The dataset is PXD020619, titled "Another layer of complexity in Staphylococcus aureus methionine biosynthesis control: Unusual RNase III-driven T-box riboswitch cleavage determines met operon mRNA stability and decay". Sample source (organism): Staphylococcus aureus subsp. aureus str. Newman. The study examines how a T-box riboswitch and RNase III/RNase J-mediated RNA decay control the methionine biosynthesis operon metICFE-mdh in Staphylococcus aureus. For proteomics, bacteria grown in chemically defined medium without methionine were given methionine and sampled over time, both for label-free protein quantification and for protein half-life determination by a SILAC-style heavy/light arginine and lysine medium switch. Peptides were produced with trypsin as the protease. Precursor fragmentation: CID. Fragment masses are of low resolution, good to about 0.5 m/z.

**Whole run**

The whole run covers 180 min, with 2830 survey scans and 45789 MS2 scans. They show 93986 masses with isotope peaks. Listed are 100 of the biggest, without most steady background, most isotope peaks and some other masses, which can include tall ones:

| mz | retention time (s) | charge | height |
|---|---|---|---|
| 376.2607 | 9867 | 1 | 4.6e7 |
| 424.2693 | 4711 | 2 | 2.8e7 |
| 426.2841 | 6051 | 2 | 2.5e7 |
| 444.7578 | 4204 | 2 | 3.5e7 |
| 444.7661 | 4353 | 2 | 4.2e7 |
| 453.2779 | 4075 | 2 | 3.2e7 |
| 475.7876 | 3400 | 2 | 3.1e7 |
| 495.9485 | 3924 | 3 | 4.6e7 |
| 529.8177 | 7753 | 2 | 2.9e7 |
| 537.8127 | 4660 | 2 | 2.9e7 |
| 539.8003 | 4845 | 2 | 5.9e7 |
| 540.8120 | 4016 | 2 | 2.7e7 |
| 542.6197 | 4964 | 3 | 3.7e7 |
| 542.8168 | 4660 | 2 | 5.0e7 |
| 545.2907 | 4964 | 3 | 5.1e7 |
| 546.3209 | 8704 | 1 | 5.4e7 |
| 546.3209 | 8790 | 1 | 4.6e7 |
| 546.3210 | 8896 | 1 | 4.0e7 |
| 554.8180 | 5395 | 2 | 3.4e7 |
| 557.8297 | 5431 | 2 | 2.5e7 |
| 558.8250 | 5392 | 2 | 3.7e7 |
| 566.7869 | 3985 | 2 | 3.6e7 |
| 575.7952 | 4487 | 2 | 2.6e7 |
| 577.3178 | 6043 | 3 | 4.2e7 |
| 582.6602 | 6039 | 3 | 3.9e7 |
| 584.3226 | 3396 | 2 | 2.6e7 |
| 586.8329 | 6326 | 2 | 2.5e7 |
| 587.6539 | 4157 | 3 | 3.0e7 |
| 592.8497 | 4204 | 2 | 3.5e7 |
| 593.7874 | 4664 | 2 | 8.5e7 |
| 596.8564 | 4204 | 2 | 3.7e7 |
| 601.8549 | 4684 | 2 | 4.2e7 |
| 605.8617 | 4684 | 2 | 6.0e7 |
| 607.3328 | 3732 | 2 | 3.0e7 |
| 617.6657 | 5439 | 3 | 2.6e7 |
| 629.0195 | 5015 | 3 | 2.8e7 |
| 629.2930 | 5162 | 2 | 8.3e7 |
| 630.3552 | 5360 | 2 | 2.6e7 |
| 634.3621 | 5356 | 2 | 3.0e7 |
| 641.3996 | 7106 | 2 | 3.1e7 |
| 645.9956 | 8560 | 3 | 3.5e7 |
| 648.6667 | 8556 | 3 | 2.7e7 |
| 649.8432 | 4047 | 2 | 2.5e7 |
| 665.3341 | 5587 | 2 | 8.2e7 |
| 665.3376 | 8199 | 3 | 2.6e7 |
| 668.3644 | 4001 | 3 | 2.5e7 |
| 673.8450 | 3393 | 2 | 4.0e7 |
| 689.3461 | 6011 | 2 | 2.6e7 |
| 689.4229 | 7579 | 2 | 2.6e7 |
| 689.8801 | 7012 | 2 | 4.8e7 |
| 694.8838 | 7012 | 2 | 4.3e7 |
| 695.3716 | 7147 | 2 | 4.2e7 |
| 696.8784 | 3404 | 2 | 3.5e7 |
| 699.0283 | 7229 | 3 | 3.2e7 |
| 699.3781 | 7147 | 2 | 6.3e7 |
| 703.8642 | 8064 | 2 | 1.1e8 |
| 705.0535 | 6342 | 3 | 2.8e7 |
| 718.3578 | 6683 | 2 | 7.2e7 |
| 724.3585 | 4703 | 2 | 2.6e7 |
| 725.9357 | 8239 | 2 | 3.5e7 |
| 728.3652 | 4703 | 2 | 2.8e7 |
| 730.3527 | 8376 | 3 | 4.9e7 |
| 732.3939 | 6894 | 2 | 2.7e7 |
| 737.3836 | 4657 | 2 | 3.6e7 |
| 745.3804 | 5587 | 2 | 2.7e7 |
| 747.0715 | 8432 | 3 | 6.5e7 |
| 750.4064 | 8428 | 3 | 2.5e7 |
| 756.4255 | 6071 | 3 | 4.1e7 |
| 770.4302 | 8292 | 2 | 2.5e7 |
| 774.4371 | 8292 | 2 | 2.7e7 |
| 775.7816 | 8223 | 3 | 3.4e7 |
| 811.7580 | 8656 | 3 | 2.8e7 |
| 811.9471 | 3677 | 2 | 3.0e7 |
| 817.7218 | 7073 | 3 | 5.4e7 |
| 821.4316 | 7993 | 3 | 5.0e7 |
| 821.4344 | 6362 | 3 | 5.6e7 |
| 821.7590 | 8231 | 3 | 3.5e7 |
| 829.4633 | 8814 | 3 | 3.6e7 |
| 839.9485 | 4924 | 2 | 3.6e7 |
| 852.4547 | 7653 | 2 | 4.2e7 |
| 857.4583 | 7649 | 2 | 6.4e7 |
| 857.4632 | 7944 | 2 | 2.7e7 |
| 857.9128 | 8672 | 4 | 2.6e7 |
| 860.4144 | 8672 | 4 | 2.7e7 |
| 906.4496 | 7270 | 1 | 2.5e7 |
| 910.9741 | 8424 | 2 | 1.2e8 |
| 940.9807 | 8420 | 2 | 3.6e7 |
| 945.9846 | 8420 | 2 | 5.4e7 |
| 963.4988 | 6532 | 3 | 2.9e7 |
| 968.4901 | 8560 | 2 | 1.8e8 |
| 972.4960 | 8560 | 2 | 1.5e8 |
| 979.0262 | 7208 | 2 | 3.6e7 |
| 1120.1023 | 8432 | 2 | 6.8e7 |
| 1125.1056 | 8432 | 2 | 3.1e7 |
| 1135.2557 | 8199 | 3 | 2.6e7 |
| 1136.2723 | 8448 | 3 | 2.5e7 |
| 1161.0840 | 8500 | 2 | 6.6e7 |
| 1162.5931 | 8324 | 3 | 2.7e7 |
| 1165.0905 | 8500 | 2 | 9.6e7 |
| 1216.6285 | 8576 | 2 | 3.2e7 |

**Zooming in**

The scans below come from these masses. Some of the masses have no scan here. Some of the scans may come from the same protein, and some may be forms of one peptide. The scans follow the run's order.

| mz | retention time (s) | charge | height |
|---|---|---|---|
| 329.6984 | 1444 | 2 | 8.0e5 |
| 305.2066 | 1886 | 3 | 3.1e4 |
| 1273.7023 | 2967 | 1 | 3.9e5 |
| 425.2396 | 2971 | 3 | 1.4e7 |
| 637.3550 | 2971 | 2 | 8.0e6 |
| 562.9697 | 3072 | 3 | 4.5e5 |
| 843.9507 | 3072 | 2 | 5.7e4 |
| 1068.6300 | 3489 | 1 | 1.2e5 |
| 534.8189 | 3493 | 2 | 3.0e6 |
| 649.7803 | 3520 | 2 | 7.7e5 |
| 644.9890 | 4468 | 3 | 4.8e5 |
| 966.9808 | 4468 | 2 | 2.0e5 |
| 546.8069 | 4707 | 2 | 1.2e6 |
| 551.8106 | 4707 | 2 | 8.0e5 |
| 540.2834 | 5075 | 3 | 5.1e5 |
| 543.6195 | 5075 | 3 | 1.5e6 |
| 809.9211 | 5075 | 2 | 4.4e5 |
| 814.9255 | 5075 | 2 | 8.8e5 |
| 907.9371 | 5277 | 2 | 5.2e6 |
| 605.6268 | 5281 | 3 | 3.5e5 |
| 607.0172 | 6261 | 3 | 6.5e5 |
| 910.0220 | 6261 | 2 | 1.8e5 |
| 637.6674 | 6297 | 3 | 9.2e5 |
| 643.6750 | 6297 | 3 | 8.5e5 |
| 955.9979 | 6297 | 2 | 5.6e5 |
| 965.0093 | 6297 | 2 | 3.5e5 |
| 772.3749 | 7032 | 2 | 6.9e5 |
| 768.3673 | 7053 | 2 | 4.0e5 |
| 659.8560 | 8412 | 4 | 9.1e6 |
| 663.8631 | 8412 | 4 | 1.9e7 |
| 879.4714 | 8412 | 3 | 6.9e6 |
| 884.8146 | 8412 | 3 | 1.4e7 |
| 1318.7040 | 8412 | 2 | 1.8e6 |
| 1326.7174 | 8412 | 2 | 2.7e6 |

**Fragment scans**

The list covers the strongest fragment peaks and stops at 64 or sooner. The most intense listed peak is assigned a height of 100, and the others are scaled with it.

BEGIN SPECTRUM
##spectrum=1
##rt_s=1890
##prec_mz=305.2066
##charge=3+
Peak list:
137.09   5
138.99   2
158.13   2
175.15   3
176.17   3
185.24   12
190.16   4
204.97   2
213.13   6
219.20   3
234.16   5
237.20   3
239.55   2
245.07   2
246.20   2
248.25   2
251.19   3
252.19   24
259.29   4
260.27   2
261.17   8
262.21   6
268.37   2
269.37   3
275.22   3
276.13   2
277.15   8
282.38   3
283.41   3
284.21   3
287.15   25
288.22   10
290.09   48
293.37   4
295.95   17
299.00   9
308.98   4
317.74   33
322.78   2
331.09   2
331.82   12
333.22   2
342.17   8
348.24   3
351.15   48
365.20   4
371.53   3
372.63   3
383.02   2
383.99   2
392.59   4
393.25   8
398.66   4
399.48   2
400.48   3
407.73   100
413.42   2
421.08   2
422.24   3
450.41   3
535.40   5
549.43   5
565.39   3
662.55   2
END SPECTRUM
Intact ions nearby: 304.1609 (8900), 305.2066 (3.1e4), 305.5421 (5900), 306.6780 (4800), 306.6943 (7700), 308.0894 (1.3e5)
Peptide matches:
1) VIK(+8)EALPK(+8)	very high, 99%
Source protein: Large ribosomal subunit protein bL12 (rplL, A6QEJ2)
Marked peaks: 185.24 (a2), 213.13 (b2), 252.19 (y2), 331.82 (b6(2+)), 342.17 (y6-18(2+)), 351.15 (y6(2+)), 365.20 (y3), 407.73 (y7(2+)), 549.43 (b5), 565.39 (y5)

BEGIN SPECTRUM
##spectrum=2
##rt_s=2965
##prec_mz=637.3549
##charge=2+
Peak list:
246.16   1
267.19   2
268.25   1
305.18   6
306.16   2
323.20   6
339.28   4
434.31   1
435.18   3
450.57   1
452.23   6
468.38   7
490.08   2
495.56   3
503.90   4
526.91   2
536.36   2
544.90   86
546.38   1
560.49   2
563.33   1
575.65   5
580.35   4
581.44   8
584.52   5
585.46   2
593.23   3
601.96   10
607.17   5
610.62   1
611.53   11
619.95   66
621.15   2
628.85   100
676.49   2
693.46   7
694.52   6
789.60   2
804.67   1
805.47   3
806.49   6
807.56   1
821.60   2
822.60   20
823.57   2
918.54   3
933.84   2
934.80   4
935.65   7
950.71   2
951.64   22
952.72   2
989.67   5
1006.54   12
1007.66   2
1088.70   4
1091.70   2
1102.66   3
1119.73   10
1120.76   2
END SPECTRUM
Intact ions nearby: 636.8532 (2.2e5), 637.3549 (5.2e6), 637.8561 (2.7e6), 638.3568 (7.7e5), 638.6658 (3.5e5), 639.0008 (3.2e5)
Peptide matches:
1) ANHEQIIEAIK(+8)	very high, 99%
Source protein: Large ribosomal subunit protein bL12 (rplL, A6QEJ2)
Marked peaks: 305.18 (b3-18), 323.20 (b3), 339.28 (y3), 435.18 (b4-17), 452.23 (b4), 468.38 (y4), 544.90 (y9(2+)), 580.35 (b5), 581.44 (y5), 601.96 (y10(2+)), 628.85 (prec-18(2+)), 693.46 (b6), 789.60 (b7-17), 805.47 (y7-17), 806.49 (b7), 807.56 (b7 iso1), 822.60 (y7), 823.57 (y7 iso1), 918.54 (b8-17), 935.65 (b8), 951.64 (y8), 952.72 (y8 iso1), 989.67 (b9-17), 1006.54 (b9), 1007.66 (b9 iso1), 1088.70 (y9), 1102.66 (b10-17), 1119.73 (b10), 1120.76 (b10 iso1)

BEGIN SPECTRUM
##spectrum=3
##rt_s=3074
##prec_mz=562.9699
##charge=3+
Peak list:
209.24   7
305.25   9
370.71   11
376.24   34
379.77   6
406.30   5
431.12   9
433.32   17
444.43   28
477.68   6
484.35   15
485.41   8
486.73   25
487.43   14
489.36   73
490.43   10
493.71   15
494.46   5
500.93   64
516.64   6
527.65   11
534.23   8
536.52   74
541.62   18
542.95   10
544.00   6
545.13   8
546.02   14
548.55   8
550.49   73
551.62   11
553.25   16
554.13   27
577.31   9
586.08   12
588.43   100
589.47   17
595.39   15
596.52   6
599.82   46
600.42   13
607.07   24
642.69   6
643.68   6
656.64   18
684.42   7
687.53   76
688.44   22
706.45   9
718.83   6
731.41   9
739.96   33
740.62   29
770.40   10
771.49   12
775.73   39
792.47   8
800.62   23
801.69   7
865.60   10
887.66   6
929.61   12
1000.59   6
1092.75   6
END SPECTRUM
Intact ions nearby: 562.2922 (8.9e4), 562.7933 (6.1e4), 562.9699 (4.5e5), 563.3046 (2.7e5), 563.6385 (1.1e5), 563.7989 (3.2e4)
Peptide matches:
1) HANSGKYEIVVLSNR	very high, 99%
Source protein: Universal stress protein family protein (NWMN_1600, A0A0H3K8R0)
Marked peaks: 209.24 (b2), 305.25 (b3-18), 370.71 (b7-18(2+)), 376.24 (y3), 379.77 (b7(2+)), 444.43 (b8(2+)), 489.36 (y4), 490.43 (y4 iso1), 493.71 (y13(3+)), 500.93 (b9(2+)), 550.49 (b10(2+)), 577.31 (b6-18), 588.43 (y5), 589.47 (y5 iso1), 595.39 (b6), 596.52 (b6 iso1), 599.82 (b11(2+)), 656.64 (b12(2+)), 687.53 (y6), 688.44 (y6 iso1), 739.96 (y13(2+)), 775.73 (y14(2+)), 800.62 (y7), 801.69 (y7 iso1), 929.61 (y8), 1000.59 (b9), 1092.75 (y9)

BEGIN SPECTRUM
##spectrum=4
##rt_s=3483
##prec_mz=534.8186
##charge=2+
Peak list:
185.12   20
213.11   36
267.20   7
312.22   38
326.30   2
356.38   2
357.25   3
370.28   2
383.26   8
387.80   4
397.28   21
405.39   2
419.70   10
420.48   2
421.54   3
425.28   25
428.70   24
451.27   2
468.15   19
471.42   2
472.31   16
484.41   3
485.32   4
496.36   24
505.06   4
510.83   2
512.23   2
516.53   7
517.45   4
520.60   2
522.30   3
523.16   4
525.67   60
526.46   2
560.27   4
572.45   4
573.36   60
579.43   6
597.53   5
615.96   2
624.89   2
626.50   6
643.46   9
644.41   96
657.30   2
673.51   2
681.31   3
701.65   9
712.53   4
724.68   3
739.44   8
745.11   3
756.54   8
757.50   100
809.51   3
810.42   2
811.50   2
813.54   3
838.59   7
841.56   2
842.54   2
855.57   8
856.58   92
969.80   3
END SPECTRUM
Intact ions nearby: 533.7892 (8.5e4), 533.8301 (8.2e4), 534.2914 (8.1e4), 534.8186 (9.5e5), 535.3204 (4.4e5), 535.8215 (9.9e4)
Peptide matches:
1) VLVIATDTAR(+10)	very high, 99%
Source protein: 3-hydroxy-3-methylglutaryl coenzyme A synthase (mvaS, A0A0H3KAI2)
Marked peaks: 185.12 (y1), 213.11 (b2), 312.22 (b3), 357.25 (y3), 397.28 (a4), 419.70 (y8-18(2+)), 425.28 (b4), 428.70 (y8(2+)), 472.31 (y4), 485.32 (y9(2+)), 496.36 (b5), 525.67 (prec-18(2+)), 573.36 (y5), 579.43 (b6-18), 597.53 (b6), 644.41 (y6), 712.53 (b7), 739.44 (y7-18), 757.50 (y7), 813.54 (b8), 838.59 (y8-18), 856.58 (y8)

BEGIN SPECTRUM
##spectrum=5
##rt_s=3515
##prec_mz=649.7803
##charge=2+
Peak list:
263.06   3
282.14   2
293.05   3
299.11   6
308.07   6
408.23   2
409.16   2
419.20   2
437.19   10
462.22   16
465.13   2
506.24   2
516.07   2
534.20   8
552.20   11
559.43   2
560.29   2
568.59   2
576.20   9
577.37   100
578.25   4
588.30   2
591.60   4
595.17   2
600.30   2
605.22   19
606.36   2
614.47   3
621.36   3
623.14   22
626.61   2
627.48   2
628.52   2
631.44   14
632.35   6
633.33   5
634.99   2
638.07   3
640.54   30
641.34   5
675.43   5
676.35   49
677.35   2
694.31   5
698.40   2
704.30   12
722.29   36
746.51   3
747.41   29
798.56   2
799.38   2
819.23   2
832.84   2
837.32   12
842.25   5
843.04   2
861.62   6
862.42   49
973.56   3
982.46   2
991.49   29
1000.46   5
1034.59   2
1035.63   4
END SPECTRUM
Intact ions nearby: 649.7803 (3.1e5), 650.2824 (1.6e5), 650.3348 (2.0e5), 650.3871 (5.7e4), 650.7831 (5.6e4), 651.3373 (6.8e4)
Peptide matches:
1) SGYEDAVDYNR(+10)	very high, 99%
Source protein: 3-hydroxy-3-methylglutaryl coenzyme A synthase (mvaS, A0A0H3KAI2)
Marked peaks: 299.11 (y2), 308.07 (b3), 419.20 (b4-18), 437.19 (b4), 462.22 (y3), 534.20 (b5-18), 552.20 (b5), 560.29 (y4-17), 577.37 (y4), 578.25 (y4 iso1), 605.22 (b6-18), 606.36 (b6-18 iso1), 623.14 (b6), 640.54 (prec-18(2+)), 676.35 (y5), 677.35 (y5 iso1), 694.31 (a7), 704.30 (b7-18), 722.29 (b7), 747.41 (y6), 819.23 (b8-18), 837.32 (b8), 862.42 (y7), 991.49 (y8), 1000.46 (b9)

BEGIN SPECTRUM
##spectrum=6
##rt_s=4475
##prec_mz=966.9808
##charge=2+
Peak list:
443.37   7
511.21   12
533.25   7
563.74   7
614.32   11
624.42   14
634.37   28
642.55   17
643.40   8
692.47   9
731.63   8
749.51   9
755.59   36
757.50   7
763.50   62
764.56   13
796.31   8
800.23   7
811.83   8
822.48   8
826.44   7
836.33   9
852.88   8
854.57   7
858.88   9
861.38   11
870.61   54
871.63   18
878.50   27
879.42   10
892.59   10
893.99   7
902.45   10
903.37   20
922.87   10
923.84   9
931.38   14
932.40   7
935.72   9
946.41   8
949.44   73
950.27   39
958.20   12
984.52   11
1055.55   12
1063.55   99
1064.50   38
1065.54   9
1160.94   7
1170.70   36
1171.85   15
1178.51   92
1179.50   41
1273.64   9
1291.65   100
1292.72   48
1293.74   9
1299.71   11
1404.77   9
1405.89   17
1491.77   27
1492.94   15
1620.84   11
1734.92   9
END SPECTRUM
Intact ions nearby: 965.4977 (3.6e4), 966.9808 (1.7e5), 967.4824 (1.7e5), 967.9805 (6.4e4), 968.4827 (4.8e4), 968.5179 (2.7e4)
Peptide matches:
1) KALESIIDNADETTQER	very high, 99%
Source protein: 3-hydroxy-3-methylglutaryl coenzyme A synthase (mvaS, A0A0H3KAI2)
Marked peaks: 533.25 (y4), 624.42 (b6-18), 634.37 (y5), 642.55 (b6), 643.40 (b6 iso1), 755.59 (b7), 763.50 (y6), 764.56 (y6 iso1), 861.38 (y7-17), 870.61 (b8), 871.63 (b8 iso1), 878.50 (y7), 879.42 (y7 iso1), 893.99 (y16-18(2+)), 949.44 (y8), 950.27 (y8 iso1), 958.20 (prec-18(2+)), 984.52 (b9), 1055.55 (b10), 1063.55 (y9), 1064.50 (y9 iso1), 1170.70 (b11), 1171.85 (b11 iso1), 1178.51 (y10), 1179.50 (y10 iso1), 1273.64 (y11-18), 1291.65 (y11), 1292.72 (y11 iso1), 1299.71 (b12), 1404.77 (y12), 1491.77 (y13), 1492.94 (y13 iso1), 1620.84 (y14)

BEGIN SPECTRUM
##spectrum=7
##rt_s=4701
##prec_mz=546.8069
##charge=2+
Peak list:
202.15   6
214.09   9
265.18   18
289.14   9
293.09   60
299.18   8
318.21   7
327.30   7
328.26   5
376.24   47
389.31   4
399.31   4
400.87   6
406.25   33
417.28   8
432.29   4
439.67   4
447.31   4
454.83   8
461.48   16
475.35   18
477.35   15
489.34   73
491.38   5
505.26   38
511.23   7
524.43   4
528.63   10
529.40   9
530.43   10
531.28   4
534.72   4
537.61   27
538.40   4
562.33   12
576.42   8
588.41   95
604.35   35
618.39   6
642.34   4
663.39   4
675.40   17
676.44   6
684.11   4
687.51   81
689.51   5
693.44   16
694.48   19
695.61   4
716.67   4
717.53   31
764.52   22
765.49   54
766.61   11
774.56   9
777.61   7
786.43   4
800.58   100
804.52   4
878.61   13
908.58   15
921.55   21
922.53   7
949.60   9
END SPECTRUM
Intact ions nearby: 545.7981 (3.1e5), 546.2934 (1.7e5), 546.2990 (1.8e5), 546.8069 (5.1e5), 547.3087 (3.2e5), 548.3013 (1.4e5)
Compared with scan 3, the neutral mass is about 594.29 Da lighter. Shared peaks include scan 3's y3, y4, y5, y6 and y7. Shifted by that mass: scan 3's b9 to 406.25 (b3 here).
Peptide matches:
1) YEIVVLSNR	very high, 99%
Source protein: Universal stress protein family protein (NWMN_1600, A0A0H3K8R0)
Marked peaks: 265.18 (a2), 289.14 (y2), 293.09 (b2), 376.24 (y3), 400.87 (y7(2+)), 406.25 (b3), 477.35 (a4), 489.34 (y4), 505.26 (b4), 576.42 (a5), 588.41 (y5), 604.35 (b5), 687.51 (y6), 689.51 (a6), 717.53 (b6), 786.43 (b7-18), 800.58 (y7), 804.52 (b7)

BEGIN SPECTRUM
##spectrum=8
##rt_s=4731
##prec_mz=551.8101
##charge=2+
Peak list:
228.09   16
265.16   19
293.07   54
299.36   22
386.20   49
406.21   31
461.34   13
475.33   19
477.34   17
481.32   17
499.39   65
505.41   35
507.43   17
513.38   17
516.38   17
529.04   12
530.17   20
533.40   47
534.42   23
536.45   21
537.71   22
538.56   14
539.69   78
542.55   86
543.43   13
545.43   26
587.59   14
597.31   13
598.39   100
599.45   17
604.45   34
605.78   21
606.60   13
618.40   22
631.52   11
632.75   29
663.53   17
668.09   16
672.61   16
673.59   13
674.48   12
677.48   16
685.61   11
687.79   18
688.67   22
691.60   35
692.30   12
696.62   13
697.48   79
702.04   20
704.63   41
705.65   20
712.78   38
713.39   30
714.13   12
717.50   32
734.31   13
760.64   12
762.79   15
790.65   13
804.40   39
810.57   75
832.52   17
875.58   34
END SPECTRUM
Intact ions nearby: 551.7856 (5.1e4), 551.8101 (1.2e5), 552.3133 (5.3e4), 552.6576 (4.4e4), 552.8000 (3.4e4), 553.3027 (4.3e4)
Relative to scan 7, the neutral mass is about 10.01 Da heavier. Recurring here: scan 7's b2, b3, b4, b5, b6 and b7. Shifted by that mass: that scan's y2 to 299.36, y3 to 386.20, y4 to 499.39, y5 to 598.39, y6 to 697.48.
Peptide matches:
1) YEIVVLSNR(+10)	very high, 99%
Source protein: Universal stress protein family protein (NWMN_1600, A0A0H3K8R0)
Marked peaks: 265.16 (a2), 293.07 (b2), 299.36 (y2), 386.20 (y3), 406.21 (b3), 499.39 (y4), 505.41 (b4), 542.55 (prec-18(2+)), 598.39 (y5), 599.45 (y5 iso1), 604.45 (b5), 697.48 (y6), 717.50 (b6), 804.40 (b7), 810.57 (y7)

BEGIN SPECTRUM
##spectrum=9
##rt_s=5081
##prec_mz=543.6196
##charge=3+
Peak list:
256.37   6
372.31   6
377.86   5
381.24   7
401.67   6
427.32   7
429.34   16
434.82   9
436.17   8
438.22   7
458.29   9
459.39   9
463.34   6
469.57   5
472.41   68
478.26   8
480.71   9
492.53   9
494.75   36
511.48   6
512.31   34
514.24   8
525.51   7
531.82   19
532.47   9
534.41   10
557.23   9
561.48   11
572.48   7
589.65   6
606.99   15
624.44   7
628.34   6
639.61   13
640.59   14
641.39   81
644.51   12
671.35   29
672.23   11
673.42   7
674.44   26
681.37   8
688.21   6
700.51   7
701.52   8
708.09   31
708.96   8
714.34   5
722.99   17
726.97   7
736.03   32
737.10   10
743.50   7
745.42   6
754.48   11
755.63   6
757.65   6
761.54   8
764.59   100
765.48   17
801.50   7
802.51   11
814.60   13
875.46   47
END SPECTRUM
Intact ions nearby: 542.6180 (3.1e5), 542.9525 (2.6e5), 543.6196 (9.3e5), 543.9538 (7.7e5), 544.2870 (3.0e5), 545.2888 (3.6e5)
Peptide matches:
1) HIFYLSNIENNVR(+10)	very high, 99%
Source protein: 3-hydroxy-3-methylglutaryl coenzyme A synthase (mvaS, A0A0H3KAI2)
Marked peaks: 377.86 (y6(2+)), 429.34 (b7-18(2+)), 434.82 (y7(2+)), 438.22 (b7(2+)), 478.26 (y8(2+)), 494.75 (b8(2+)), 512.31 (y4), 561.48 (b4), 624.44 (y5-17), 641.39 (y5), 674.44 (b5), 722.99 (b12(2+)), 754.48 (y6), 755.63 (y6 iso1), 761.54 (b6), 875.46 (b7)

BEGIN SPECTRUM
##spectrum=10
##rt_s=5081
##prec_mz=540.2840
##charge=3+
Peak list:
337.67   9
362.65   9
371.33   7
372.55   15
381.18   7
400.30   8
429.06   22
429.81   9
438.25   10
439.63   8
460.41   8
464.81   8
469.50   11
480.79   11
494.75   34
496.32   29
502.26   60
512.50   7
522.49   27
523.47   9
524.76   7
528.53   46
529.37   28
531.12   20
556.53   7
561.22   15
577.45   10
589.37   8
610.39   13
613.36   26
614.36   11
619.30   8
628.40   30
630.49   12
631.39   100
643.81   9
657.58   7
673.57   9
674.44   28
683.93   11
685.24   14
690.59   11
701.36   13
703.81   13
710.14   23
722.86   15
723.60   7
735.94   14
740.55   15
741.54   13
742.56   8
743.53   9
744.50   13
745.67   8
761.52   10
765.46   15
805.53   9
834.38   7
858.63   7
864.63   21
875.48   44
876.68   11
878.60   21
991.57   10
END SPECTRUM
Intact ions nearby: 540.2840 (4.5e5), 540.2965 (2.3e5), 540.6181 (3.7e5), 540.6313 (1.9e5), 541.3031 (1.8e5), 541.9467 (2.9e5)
Against scan 9, the neutral mass is about 10.01 Da lighter. The peaks in common include that scan's b4, b5, b6, b7, b7(2+), b8(2+) and b12(2+). Moved by the same mass: that scan's y4 to 502.26, y5 to 631.39, y6 to 744.50.
Peptide matches:
1) HIFYLSNIENNVR	very high, 99%
Source protein: 3-hydroxy-3-methylglutaryl coenzyme A synthase (mvaS, A0A0H3KAI2)
Marked peaks: 371.33 (y3-17), 438.25 (b7(2+)), 494.75 (b8(2+)), 502.26 (y4), 561.22 (b4), 613.36 (y5-18), 631.39 (y5), 673.57 (b11(2+)), 674.44 (b5), 722.86 (b12(2+)), 744.50 (y6), 745.67 (y6 iso1), 761.52 (b6), 875.48 (b7)

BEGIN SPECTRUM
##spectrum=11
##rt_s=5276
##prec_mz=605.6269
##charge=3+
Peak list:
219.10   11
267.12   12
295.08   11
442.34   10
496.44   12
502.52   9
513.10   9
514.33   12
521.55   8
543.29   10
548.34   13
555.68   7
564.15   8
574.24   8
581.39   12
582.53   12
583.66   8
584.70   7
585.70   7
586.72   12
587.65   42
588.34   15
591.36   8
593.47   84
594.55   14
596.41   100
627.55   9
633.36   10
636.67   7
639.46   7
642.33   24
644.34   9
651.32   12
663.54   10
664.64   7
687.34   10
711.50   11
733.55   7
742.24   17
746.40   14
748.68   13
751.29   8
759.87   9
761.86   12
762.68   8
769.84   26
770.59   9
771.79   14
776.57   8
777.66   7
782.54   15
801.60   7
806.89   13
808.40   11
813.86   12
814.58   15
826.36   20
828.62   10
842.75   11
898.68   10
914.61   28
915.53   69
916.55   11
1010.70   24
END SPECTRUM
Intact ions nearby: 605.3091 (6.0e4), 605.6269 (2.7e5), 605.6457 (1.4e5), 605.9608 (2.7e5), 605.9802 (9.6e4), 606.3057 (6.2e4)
Peptide matches:
1) ALESIIDNADETTQER(+10)	high, 90%
Source protein: 3-hydroxy-3-methylglutaryl coenzyme A synthase (mvaS, A0A0H3KAI2)
Marked peaks: 442.34 (y3), 514.33 (b5), 543.29 (y4), 585.70 (y10-18(2+)), 636.67 (b12(2+)), 644.34 (y5), 651.32 (y11(2+)), 687.34 (b13(2+)), 806.89 (b15-18(2+) or y14-18(2+))

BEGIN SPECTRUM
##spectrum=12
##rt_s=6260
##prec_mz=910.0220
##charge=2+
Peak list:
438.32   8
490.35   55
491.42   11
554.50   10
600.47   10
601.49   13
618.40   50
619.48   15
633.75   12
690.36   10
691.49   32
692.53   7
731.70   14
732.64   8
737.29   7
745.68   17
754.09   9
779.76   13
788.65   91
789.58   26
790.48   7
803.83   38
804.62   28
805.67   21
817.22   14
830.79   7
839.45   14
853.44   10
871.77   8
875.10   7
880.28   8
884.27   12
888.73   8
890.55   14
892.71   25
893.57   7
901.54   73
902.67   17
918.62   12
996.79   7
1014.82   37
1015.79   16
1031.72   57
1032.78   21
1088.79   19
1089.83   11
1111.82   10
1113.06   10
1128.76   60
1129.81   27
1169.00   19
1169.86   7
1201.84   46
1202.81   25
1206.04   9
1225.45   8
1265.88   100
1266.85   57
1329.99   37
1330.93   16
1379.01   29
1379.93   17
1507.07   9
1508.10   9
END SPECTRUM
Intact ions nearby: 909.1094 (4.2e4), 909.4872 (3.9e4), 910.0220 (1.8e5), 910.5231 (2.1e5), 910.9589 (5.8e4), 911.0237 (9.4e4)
Peptide matches:
1) AAAVQIHNLLGIQPFAR	very high, 99%
Source protein: 3-hydroxy-3-methylglutaryl coenzyme A synthase (mvaS, A0A0H3KAI2)
Marked peaks: 490.35 (y4), 491.42 (y4 iso1), 554.50 (b6), 600.47 (y5-18), 601.49 (y5-17 or b12(2+)), 618.40 (y5), 619.48 (y5 iso1), 633.75 (y11(2+)), 690.36 (y12(2+)), 691.49 (b7), 692.53 (b7 iso1), 731.70 (y6), 732.64 (y6 iso1), 754.09 (y13(2+)), 788.65 (y7), 789.58 (y7 iso1), 803.83 (y14(2+)), 839.45 (y15(2+)), 918.62 (b9), 996.79 (y9-18), 1014.82 (y9), 1015.79 (y9 iso1), 1031.72 (b10), 1032.78 (b10 iso1), 1088.79 (b11), 1089.83 (b11 iso1), 1111.82 (y10-17), 1128.76 (y10), 1129.81 (y10 iso1), 1201.84 (b12), 1202.81 (b12 iso1), 1265.88 (y11), 1266.85 (y11 iso1), 1329.99 (b13), 1330.93 (b13 iso1), 1379.01 (y12), 1379.93 (y12 iso1), 1507.07 (y13), 1508.10 (y13 iso1)

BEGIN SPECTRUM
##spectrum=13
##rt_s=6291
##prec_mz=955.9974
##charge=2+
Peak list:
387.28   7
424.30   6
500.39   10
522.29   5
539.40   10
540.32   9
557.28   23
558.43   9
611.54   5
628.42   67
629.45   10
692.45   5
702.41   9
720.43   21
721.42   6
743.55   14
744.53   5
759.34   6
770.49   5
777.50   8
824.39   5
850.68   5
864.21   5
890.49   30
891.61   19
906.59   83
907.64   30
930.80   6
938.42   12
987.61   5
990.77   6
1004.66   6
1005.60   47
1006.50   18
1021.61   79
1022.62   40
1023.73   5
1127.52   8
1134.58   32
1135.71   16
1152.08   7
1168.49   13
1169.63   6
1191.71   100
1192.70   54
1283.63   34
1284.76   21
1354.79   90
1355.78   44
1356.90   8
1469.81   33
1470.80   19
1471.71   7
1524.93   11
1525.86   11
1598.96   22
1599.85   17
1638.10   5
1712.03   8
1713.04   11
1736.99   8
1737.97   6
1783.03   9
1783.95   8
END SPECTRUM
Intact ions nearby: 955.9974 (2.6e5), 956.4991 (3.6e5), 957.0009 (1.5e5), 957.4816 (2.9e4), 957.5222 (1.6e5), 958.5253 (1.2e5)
Peptide matches:
1) KALEDYGIDYDQIIVR	very high, 99%
Source protein: Universal stress protein family protein (NWMN_1600, A0A0H3K8R0)
Marked peaks: 387.28 (y3), 424.30 (b4-18), 500.39 (y4), 539.40 (b5-18), 557.28 (b5), 558.43 (b5 iso1), 611.54 (y5-17), 628.42 (y5), 629.45 (y5 iso1), 692.45 (a6), 702.41 (b6-18), 720.43 (b6), 721.42 (b6 iso1), 743.55 (y6), 744.53 (y6 iso1), 759.34 (b7-18), 777.50 (b7), 890.49 (b8), 891.61 (b8 iso1), 906.59 (y7), 907.64 (y7 iso1), 987.61 (b9-18), 1004.66 (y8-17), 1005.60 (b9), 1006.50 (b9 iso1), 1021.61 (y8), 1022.62 (y8 iso1), 1134.58 (y9), 1135.71 (y9 iso1), 1168.49 (b10), 1169.63 (b10 iso1), 1191.71 (y10), 1192.70 (y10 iso1), 1283.63 (b11), 1284.76 (b11 iso1), 1354.79 (y11), 1355.78 (y11 iso1), 1469.81 (y12), 1470.80 (y12 iso1), 1524.93 (b13), 1525.86 (b13 iso1), 1598.96 (y13), 1599.85 (y13 iso1), 1712.03 (y14), 1713.04 (y14 iso1), 1736.99 (b15), 1737.97 (b15 iso1), 1783.03 (y15), 1783.95 (y15 iso1)

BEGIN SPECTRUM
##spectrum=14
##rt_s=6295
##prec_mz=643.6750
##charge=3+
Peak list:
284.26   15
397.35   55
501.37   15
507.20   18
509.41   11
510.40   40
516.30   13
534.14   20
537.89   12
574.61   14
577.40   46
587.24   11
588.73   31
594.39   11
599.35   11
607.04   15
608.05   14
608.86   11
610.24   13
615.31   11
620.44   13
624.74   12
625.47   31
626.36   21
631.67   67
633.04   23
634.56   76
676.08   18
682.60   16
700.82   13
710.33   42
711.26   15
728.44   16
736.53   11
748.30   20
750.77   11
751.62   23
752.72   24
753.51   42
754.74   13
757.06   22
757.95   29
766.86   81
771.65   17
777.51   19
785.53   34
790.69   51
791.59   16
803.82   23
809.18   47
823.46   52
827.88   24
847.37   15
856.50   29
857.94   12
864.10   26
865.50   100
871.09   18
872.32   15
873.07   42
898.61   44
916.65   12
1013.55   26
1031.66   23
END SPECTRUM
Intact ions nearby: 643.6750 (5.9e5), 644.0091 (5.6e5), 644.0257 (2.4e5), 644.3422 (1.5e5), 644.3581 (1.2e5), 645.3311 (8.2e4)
Peptide matches:
1) K(+8)ALEDYGIDYDQIIVR(+10)	very high, 99%
Source protein: Universal stress protein family protein (NWMN_1600, A0A0H3K8R0)
Marked peaks: 284.26 (y2), 397.35 (y3), 510.40 (y4), 516.30 (y8(2+)), 588.73 (b10(2+)), 620.44 (y5-18), 710.33 (b12(2+)), 728.44 (b6), 736.53 (y6-17), 753.51 (y6), 757.95 (b13-18(2+)), 766.86 (b13(2+)), 785.53 (b7), 823.46 (b14(2+)), 864.10 (b15-18(2+)), 873.07 (b15(2+)), 898.61 (b8), 916.65 (y7), 1013.55 (b9), 1031.66 (y8)

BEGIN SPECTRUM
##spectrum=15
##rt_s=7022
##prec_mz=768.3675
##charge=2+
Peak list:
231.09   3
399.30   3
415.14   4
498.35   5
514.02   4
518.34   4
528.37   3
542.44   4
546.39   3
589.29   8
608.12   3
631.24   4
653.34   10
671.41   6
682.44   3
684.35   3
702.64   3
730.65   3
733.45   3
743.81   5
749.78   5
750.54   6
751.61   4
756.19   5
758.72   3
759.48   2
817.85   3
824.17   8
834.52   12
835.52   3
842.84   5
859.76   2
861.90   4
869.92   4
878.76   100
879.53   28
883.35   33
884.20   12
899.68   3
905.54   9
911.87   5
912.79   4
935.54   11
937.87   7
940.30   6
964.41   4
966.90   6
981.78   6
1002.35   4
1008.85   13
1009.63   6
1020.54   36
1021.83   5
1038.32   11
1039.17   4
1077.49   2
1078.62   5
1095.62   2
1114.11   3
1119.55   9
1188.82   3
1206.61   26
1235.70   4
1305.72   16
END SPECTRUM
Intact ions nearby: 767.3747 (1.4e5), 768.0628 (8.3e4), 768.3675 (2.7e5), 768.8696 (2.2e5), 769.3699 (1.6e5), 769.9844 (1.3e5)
Peptide matches:
1) TEVSVDAYETFFK	very high, 99%
Source protein: 3-hydroxy-3-methylglutaryl coenzyme A synthase (mvaS, A0A0H3KAI2)
Marked peaks: 231.09 (b2), 399.30 (b4-18), 498.35 (b5-18), 542.44 (y4), 631.24 (b6), 653.34 (y11(2+) or y5-18), 671.41 (y5), 684.35 (b7-18), 834.52 (y6), 835.52 (y6 iso1), 905.54 (y7), 1020.54 (y8), 1077.49 (b10-18), 1095.62 (b10), 1119.55 (y9), 1206.61 (y10), 1305.72 (y11)

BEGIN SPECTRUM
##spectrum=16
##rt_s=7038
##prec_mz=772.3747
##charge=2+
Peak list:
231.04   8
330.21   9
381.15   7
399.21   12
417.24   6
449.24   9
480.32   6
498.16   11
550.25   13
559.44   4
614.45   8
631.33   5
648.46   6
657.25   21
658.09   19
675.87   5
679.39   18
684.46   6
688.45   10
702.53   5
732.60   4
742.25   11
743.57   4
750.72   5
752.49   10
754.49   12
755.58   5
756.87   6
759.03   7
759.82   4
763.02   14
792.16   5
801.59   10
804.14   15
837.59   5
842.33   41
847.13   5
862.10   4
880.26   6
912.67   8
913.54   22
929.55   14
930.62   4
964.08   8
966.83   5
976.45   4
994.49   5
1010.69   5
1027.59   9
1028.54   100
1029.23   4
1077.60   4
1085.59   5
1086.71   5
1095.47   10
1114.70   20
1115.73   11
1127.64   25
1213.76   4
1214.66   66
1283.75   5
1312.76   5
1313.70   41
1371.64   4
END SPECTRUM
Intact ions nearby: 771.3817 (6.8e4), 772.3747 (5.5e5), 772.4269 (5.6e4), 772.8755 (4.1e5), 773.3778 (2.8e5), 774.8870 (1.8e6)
Against scan 15, this peptide measures about 8.01 Da heavier. Shared peaks include scan 15's b2, b6 and b10. Moved by the same mass: that scan's y4 to 550.25, y5 to 679.39, y6 to 842.33, y7 to 913.54, y8 to 1028.54.
Peptide matches:
1) TEVSVDAYETFFK(+8)	very high, 99%
Source protein: 3-hydroxy-3-methylglutaryl coenzyme A synthase (mvaS, A0A0H3KAI2)
Marked peaks: 231.04 (b2), 330.21 (b3), 399.21 (b4-18), 417.24 (b4), 449.24 (y3), 498.16 (b5-18), 550.25 (y4), 631.33 (b6), 657.25 (y11(2+)), 679.39 (y5), 684.46 (b7-18), 842.33 (y6), 913.54 (y7), 976.45 (b9-18), 994.49 (b9), 1028.54 (y8), 1077.60 (b10-18), 1095.47 (b10), 1127.64 (y9), 1214.66 (y10), 1313.70 (y11), 1371.64 (b12-18)

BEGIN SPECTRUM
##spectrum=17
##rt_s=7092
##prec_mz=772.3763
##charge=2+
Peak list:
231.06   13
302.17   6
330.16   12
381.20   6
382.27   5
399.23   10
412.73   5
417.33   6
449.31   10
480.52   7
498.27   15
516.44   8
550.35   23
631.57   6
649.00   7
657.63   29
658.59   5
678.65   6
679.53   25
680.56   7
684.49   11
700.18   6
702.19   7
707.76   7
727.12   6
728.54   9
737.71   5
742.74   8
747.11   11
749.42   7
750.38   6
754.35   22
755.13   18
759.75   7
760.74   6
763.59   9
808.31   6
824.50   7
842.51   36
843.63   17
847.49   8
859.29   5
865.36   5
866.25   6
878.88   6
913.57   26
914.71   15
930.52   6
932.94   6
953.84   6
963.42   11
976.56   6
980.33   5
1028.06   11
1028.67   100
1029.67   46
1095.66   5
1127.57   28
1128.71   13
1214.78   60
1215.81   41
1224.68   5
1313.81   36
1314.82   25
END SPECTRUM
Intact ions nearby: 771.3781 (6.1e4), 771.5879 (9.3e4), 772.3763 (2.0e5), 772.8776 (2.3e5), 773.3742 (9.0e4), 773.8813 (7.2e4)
The same precursor as scan 16. The peaks in common include that scan's y5, y6, y7, y8, y9, y10, y11 and y11(2+).
Peptide matches:
1) TEVSVDAYETFFK(+8)	very high, 99%
Source protein: 3-hydroxy-3-methylglutaryl coenzyme A synthase (mvaS, A0A0H3KAI2)
Marked peaks: 231.06 (b2), 330.16 (b3), 399.23 (b4-18), 417.33 (b4), 449.31 (y3), 498.27 (b5-18), 516.44 (b5), 550.35 (y4), 631.57 (b6), 657.63 (y11(2+)), 679.53 (y5), 680.56 (y5 iso1), 684.49 (b7-18), 763.59 (prec-18(2+)), 824.50 (y6-18), 842.51 (y6), 843.63 (y6 iso1), 847.49 (b8-18), 865.36 (b8), 913.57 (y7), 914.71 (y7 iso1), 976.56 (b9-18), 1028.67 (y8), 1029.67 (y8 iso1), 1095.66 (b10), 1127.57 (y9), 1128.71 (y9 iso1), 1214.78 (y10), 1215.81 (y10 iso1), 1224.68 (b11-18), 1313.81 (y11), 1314.82 (y11 iso1)

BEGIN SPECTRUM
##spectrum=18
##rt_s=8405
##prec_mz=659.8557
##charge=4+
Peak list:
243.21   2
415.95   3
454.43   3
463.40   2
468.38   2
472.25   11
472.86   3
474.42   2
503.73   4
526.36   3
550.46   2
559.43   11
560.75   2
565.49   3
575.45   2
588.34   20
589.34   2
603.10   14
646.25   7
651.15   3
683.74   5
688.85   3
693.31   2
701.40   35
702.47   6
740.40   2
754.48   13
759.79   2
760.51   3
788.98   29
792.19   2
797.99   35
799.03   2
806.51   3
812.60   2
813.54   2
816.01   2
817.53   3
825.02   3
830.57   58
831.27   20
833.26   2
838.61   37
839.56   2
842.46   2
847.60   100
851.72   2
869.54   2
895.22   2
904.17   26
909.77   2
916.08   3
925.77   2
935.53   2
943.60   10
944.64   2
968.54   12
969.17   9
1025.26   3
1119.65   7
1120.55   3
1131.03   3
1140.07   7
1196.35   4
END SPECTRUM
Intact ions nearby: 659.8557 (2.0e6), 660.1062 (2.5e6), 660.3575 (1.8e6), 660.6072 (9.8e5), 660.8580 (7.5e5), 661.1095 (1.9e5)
Relative to scan 2, this peptide measures about 1362.70 Da heavier. The peaks in common include scan 2's b6, b7, b8 and b10.
Peptide matches:
1) ANHEQIIEAIKEMSVLELNDLVK	very high, 99%
Source protein: Large ribosomal subunit protein bL12 (rplL, A6QEJ2)
Marked peaks: 468.38 (b8(2+)), 472.25 (y8(2+)), 559.43 (b15-18(3+)), 588.34 (y5), 589.34 (y5 iso1), 603.10 (b16(3+)), 688.85 (b12(2+)), 693.31 (b6), 701.40 (y6), 702.47 (y6 iso1), 754.48 (b13(2+)), 788.98 (b14-18(2+)), 797.99 (b14(2+)), 806.51 (b7), 812.60 (y7-18), 813.54 (y7-17), 830.57 (y7), 831.27 (b22(3+)), 838.61 (b15-18(2+)), 847.60 (b15(2+)), 851.72 (y15(2+)), 904.17 (b16(2+)), 916.08 (y16(2+)), 935.53 (b8), 943.60 (y8), 944.64 (y8 iso1), 968.54 (b17(2+)), 1025.26 (b18(2+)), 1119.65 (b10), 1120.55 (b10 iso1), 1196.35 (b21(2+))

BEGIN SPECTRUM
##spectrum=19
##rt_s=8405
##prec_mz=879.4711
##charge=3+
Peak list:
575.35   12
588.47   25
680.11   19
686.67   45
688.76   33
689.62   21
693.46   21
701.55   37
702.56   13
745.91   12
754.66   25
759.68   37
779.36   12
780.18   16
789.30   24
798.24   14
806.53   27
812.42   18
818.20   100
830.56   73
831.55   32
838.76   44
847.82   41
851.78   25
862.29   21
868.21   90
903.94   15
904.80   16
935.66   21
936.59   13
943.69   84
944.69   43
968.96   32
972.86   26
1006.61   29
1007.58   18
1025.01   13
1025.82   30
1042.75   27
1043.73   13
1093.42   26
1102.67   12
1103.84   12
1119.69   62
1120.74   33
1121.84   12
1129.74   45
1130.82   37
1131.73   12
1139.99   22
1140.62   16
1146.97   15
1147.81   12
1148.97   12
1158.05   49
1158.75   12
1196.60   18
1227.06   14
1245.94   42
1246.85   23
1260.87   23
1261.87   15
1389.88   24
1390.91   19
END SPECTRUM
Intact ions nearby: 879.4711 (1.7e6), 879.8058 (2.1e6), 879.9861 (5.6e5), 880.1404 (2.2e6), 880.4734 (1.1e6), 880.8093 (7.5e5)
The same neutral mass as scan 18, at another charge and at about the same time. The peaks in common include scan 18's b13(2+), b15(2+), b17(2+), y5, y6, y7, y8 and y15(2+).
Peptide matches:
1) ANHEQIIEAIKEMSVLELNDLVK	very high, 99%
Source protein: Large ribosomal subunit protein bL12 (rplL, A6QEJ2)
Marked peaks: 588.47 (y5), 680.11 (b12-18(2+)), 686.67 (y18(3+) or y12-18(2+)), 688.76 (b12(2+)), 693.46 (b6), 701.55 (y6), 702.56 (y6 iso1), 754.66 (b13(2+)), 759.68 (y13(2+)), 806.53 (b7), 818.20 (y21(3+)), 830.56 (y7), 831.55 (y7 iso1), 847.82 (b15(2+)), 851.78 (y15(2+)), 935.66 (b8), 936.59 (b8 iso1), 943.69 (y8), 944.69 (y8 iso1), 968.96 (b17(2+)), 972.86 (y17(2+)), 1006.61 (b9), 1007.58 (b9 iso1), 1042.75 (y9), 1043.73 (y9 iso1), 1093.42 (y19(2+)), 1102.67 (b10-17), 1119.69 (b10), 1120.74 (b10 iso1), 1129.74 (y10), 1130.82 (y10 iso1), 1139.99 (b20(2+)), 1158.05 (y20(2+)), 1245.94 (b22(2+)), 1260.87 (y11), 1261.87 (y11 iso1), 1389.88 (y12), 1390.91 (y12 iso1)

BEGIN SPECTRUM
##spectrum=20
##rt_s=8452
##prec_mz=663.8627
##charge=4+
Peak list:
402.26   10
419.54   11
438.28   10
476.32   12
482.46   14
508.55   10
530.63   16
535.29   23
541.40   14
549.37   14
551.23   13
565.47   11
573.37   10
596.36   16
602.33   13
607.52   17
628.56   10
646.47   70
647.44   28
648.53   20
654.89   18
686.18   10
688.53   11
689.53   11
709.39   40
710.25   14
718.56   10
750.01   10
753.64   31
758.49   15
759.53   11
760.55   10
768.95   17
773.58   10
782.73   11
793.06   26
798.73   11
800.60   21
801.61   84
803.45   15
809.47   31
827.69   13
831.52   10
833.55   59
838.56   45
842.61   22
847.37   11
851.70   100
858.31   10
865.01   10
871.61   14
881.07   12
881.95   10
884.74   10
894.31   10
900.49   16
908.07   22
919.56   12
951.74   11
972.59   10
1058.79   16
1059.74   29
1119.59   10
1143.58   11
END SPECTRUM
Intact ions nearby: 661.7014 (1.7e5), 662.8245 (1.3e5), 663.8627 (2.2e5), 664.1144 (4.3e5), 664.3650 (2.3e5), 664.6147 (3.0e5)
Peptide matches:
1) ANHEQIIEAIK(+8)EMSVLELNDLVK(+8)	very high, 99%
Source protein: Large ribosomal subunit protein bL12 (rplL, A6QEJ2)
Marked peaks: 482.46 (y4), 596.36 (y5), 628.56 (b11(2+)), 709.39 (y6), 710.25 (y6 iso1), 758.49 (b13(2+) or y13-18(2+)), 801.61 (b14(2+)), 833.55 (b22(3+)), 838.56 (y7), 851.70 (b15(2+)), 908.07 (b16(2+)), 951.74 (y8), 972.59 (b17(2+)), 1119.59 (b10), 1143.58 (b20(2+))

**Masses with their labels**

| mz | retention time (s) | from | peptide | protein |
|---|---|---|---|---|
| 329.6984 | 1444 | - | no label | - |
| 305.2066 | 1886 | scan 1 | VIK(+8)EALPK(+8) | rplL |
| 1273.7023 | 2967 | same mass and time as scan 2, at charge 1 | ANHEQIIEAIK(+8) | rplL |
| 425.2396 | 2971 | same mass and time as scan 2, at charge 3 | ANHEQIIEAIK(+8) | rplL |
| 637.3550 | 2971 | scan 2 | ANHEQIIEAIK(+8) | rplL |
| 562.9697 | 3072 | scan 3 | HANSGKYEIVVLSNR | Universal stress protein family protein (A0A0H3K8R0) |
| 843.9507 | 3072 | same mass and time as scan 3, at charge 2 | HANSGKYEIVVLSNR | Universal stress protein family protein (A0A0H3K8R0) |
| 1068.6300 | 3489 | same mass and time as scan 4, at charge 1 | VLVIATDTAR(+10) | mvaS |
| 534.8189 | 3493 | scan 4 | VLVIATDTAR(+10) | mvaS |
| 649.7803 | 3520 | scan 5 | SGYEDAVDYNR(+10) | mvaS |
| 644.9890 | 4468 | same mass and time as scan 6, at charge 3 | KALESIIDNADETTQER | mvaS |
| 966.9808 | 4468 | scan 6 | KALESIIDNADETTQER | mvaS |
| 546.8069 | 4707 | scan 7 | YEIVVLSNR | Universal stress protein family protein (A0A0H3K8R0) |
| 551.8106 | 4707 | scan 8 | YEIVVLSNR(+10) | Universal stress protein family protein (A0A0H3K8R0) |
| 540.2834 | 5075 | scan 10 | HIFYLSNIENNVR | mvaS |
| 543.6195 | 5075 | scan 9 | HIFYLSNIENNVR(+10) | mvaS |
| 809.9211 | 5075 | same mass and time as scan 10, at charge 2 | HIFYLSNIENNVR | mvaS |
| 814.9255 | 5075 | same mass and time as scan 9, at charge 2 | HIFYLSNIENNVR(+10) | mvaS |
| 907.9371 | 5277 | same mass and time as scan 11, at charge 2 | ALESIIDNADETTQER(+10) | mvaS |
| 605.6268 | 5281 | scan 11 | ALESIIDNADETTQER(+10) | mvaS |
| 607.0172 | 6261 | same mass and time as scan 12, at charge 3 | AAAVQIHNLLGIQPFAR | mvaS |
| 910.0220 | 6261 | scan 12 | AAAVQIHNLLGIQPFAR | mvaS |
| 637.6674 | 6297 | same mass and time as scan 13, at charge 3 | KALEDYGIDYDQIIVR | Universal stress protein family protein (A0A0H3K8R0) |
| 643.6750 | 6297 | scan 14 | K(+8)ALEDYGIDYDQIIVR(+10) | Universal stress protein family protein (A0A0H3K8R0) |
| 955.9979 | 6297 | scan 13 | KALEDYGIDYDQIIVR | Universal stress protein family protein (A0A0H3K8R0) |
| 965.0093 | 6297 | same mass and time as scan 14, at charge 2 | K(+8)ALEDYGIDYDQIIVR(+10) | Universal stress protein family protein (A0A0H3K8R0) |
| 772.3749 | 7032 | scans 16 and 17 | TEVSVDAYETFFK(+8) | mvaS |
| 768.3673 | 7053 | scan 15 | TEVSVDAYETFFK | mvaS |
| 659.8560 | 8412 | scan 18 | ANHEQIIEAIKEMSVLELNDLVK | rplL |
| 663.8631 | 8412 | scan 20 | ANHEQIIEAIK(+8)EMSVLELNDLVK(+8) | rplL |
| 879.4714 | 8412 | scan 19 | ANHEQIIEAIKEMSVLELNDLVK | rplL |
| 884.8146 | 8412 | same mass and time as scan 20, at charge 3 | ANHEQIIEAIK(+8)EMSVLELNDLVK(+8) | rplL |
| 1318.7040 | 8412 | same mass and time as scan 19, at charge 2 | ANHEQIIEAIKEMSVLELNDLVK | rplL |
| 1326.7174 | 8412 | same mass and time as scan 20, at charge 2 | ANHEQIIEAIK(+8)EMSVLELNDLVK(+8) | rplL |

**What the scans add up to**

- Scans 1, 2, 18, 19 and 20: 3 peptides of Large ribosomal subunit protein bL12 (rplL, A6QEJ2). These scans cover residues 2-24 and 95-102 of its 122 residues.
- Scans 3, 7, 8, 13 and 14: 3 peptides of Universal stress protein family protein (NWMN_1600, A0A0H3K8R0). These scans cover residues 69-84 and 94-108 of its 137 residues.
- Scans 4, 5, 6, 9, 10, 11, 12, 15, 16 and 17: 7 peptides of 3-hydroxy-3-methylglutaryl coenzyme A synthase (mvaS, A0A0H3KAI2). These scans cover residues 87-103, 133-142, 242-258, 261-271, 339-351 and 370-382 of its 388 residues.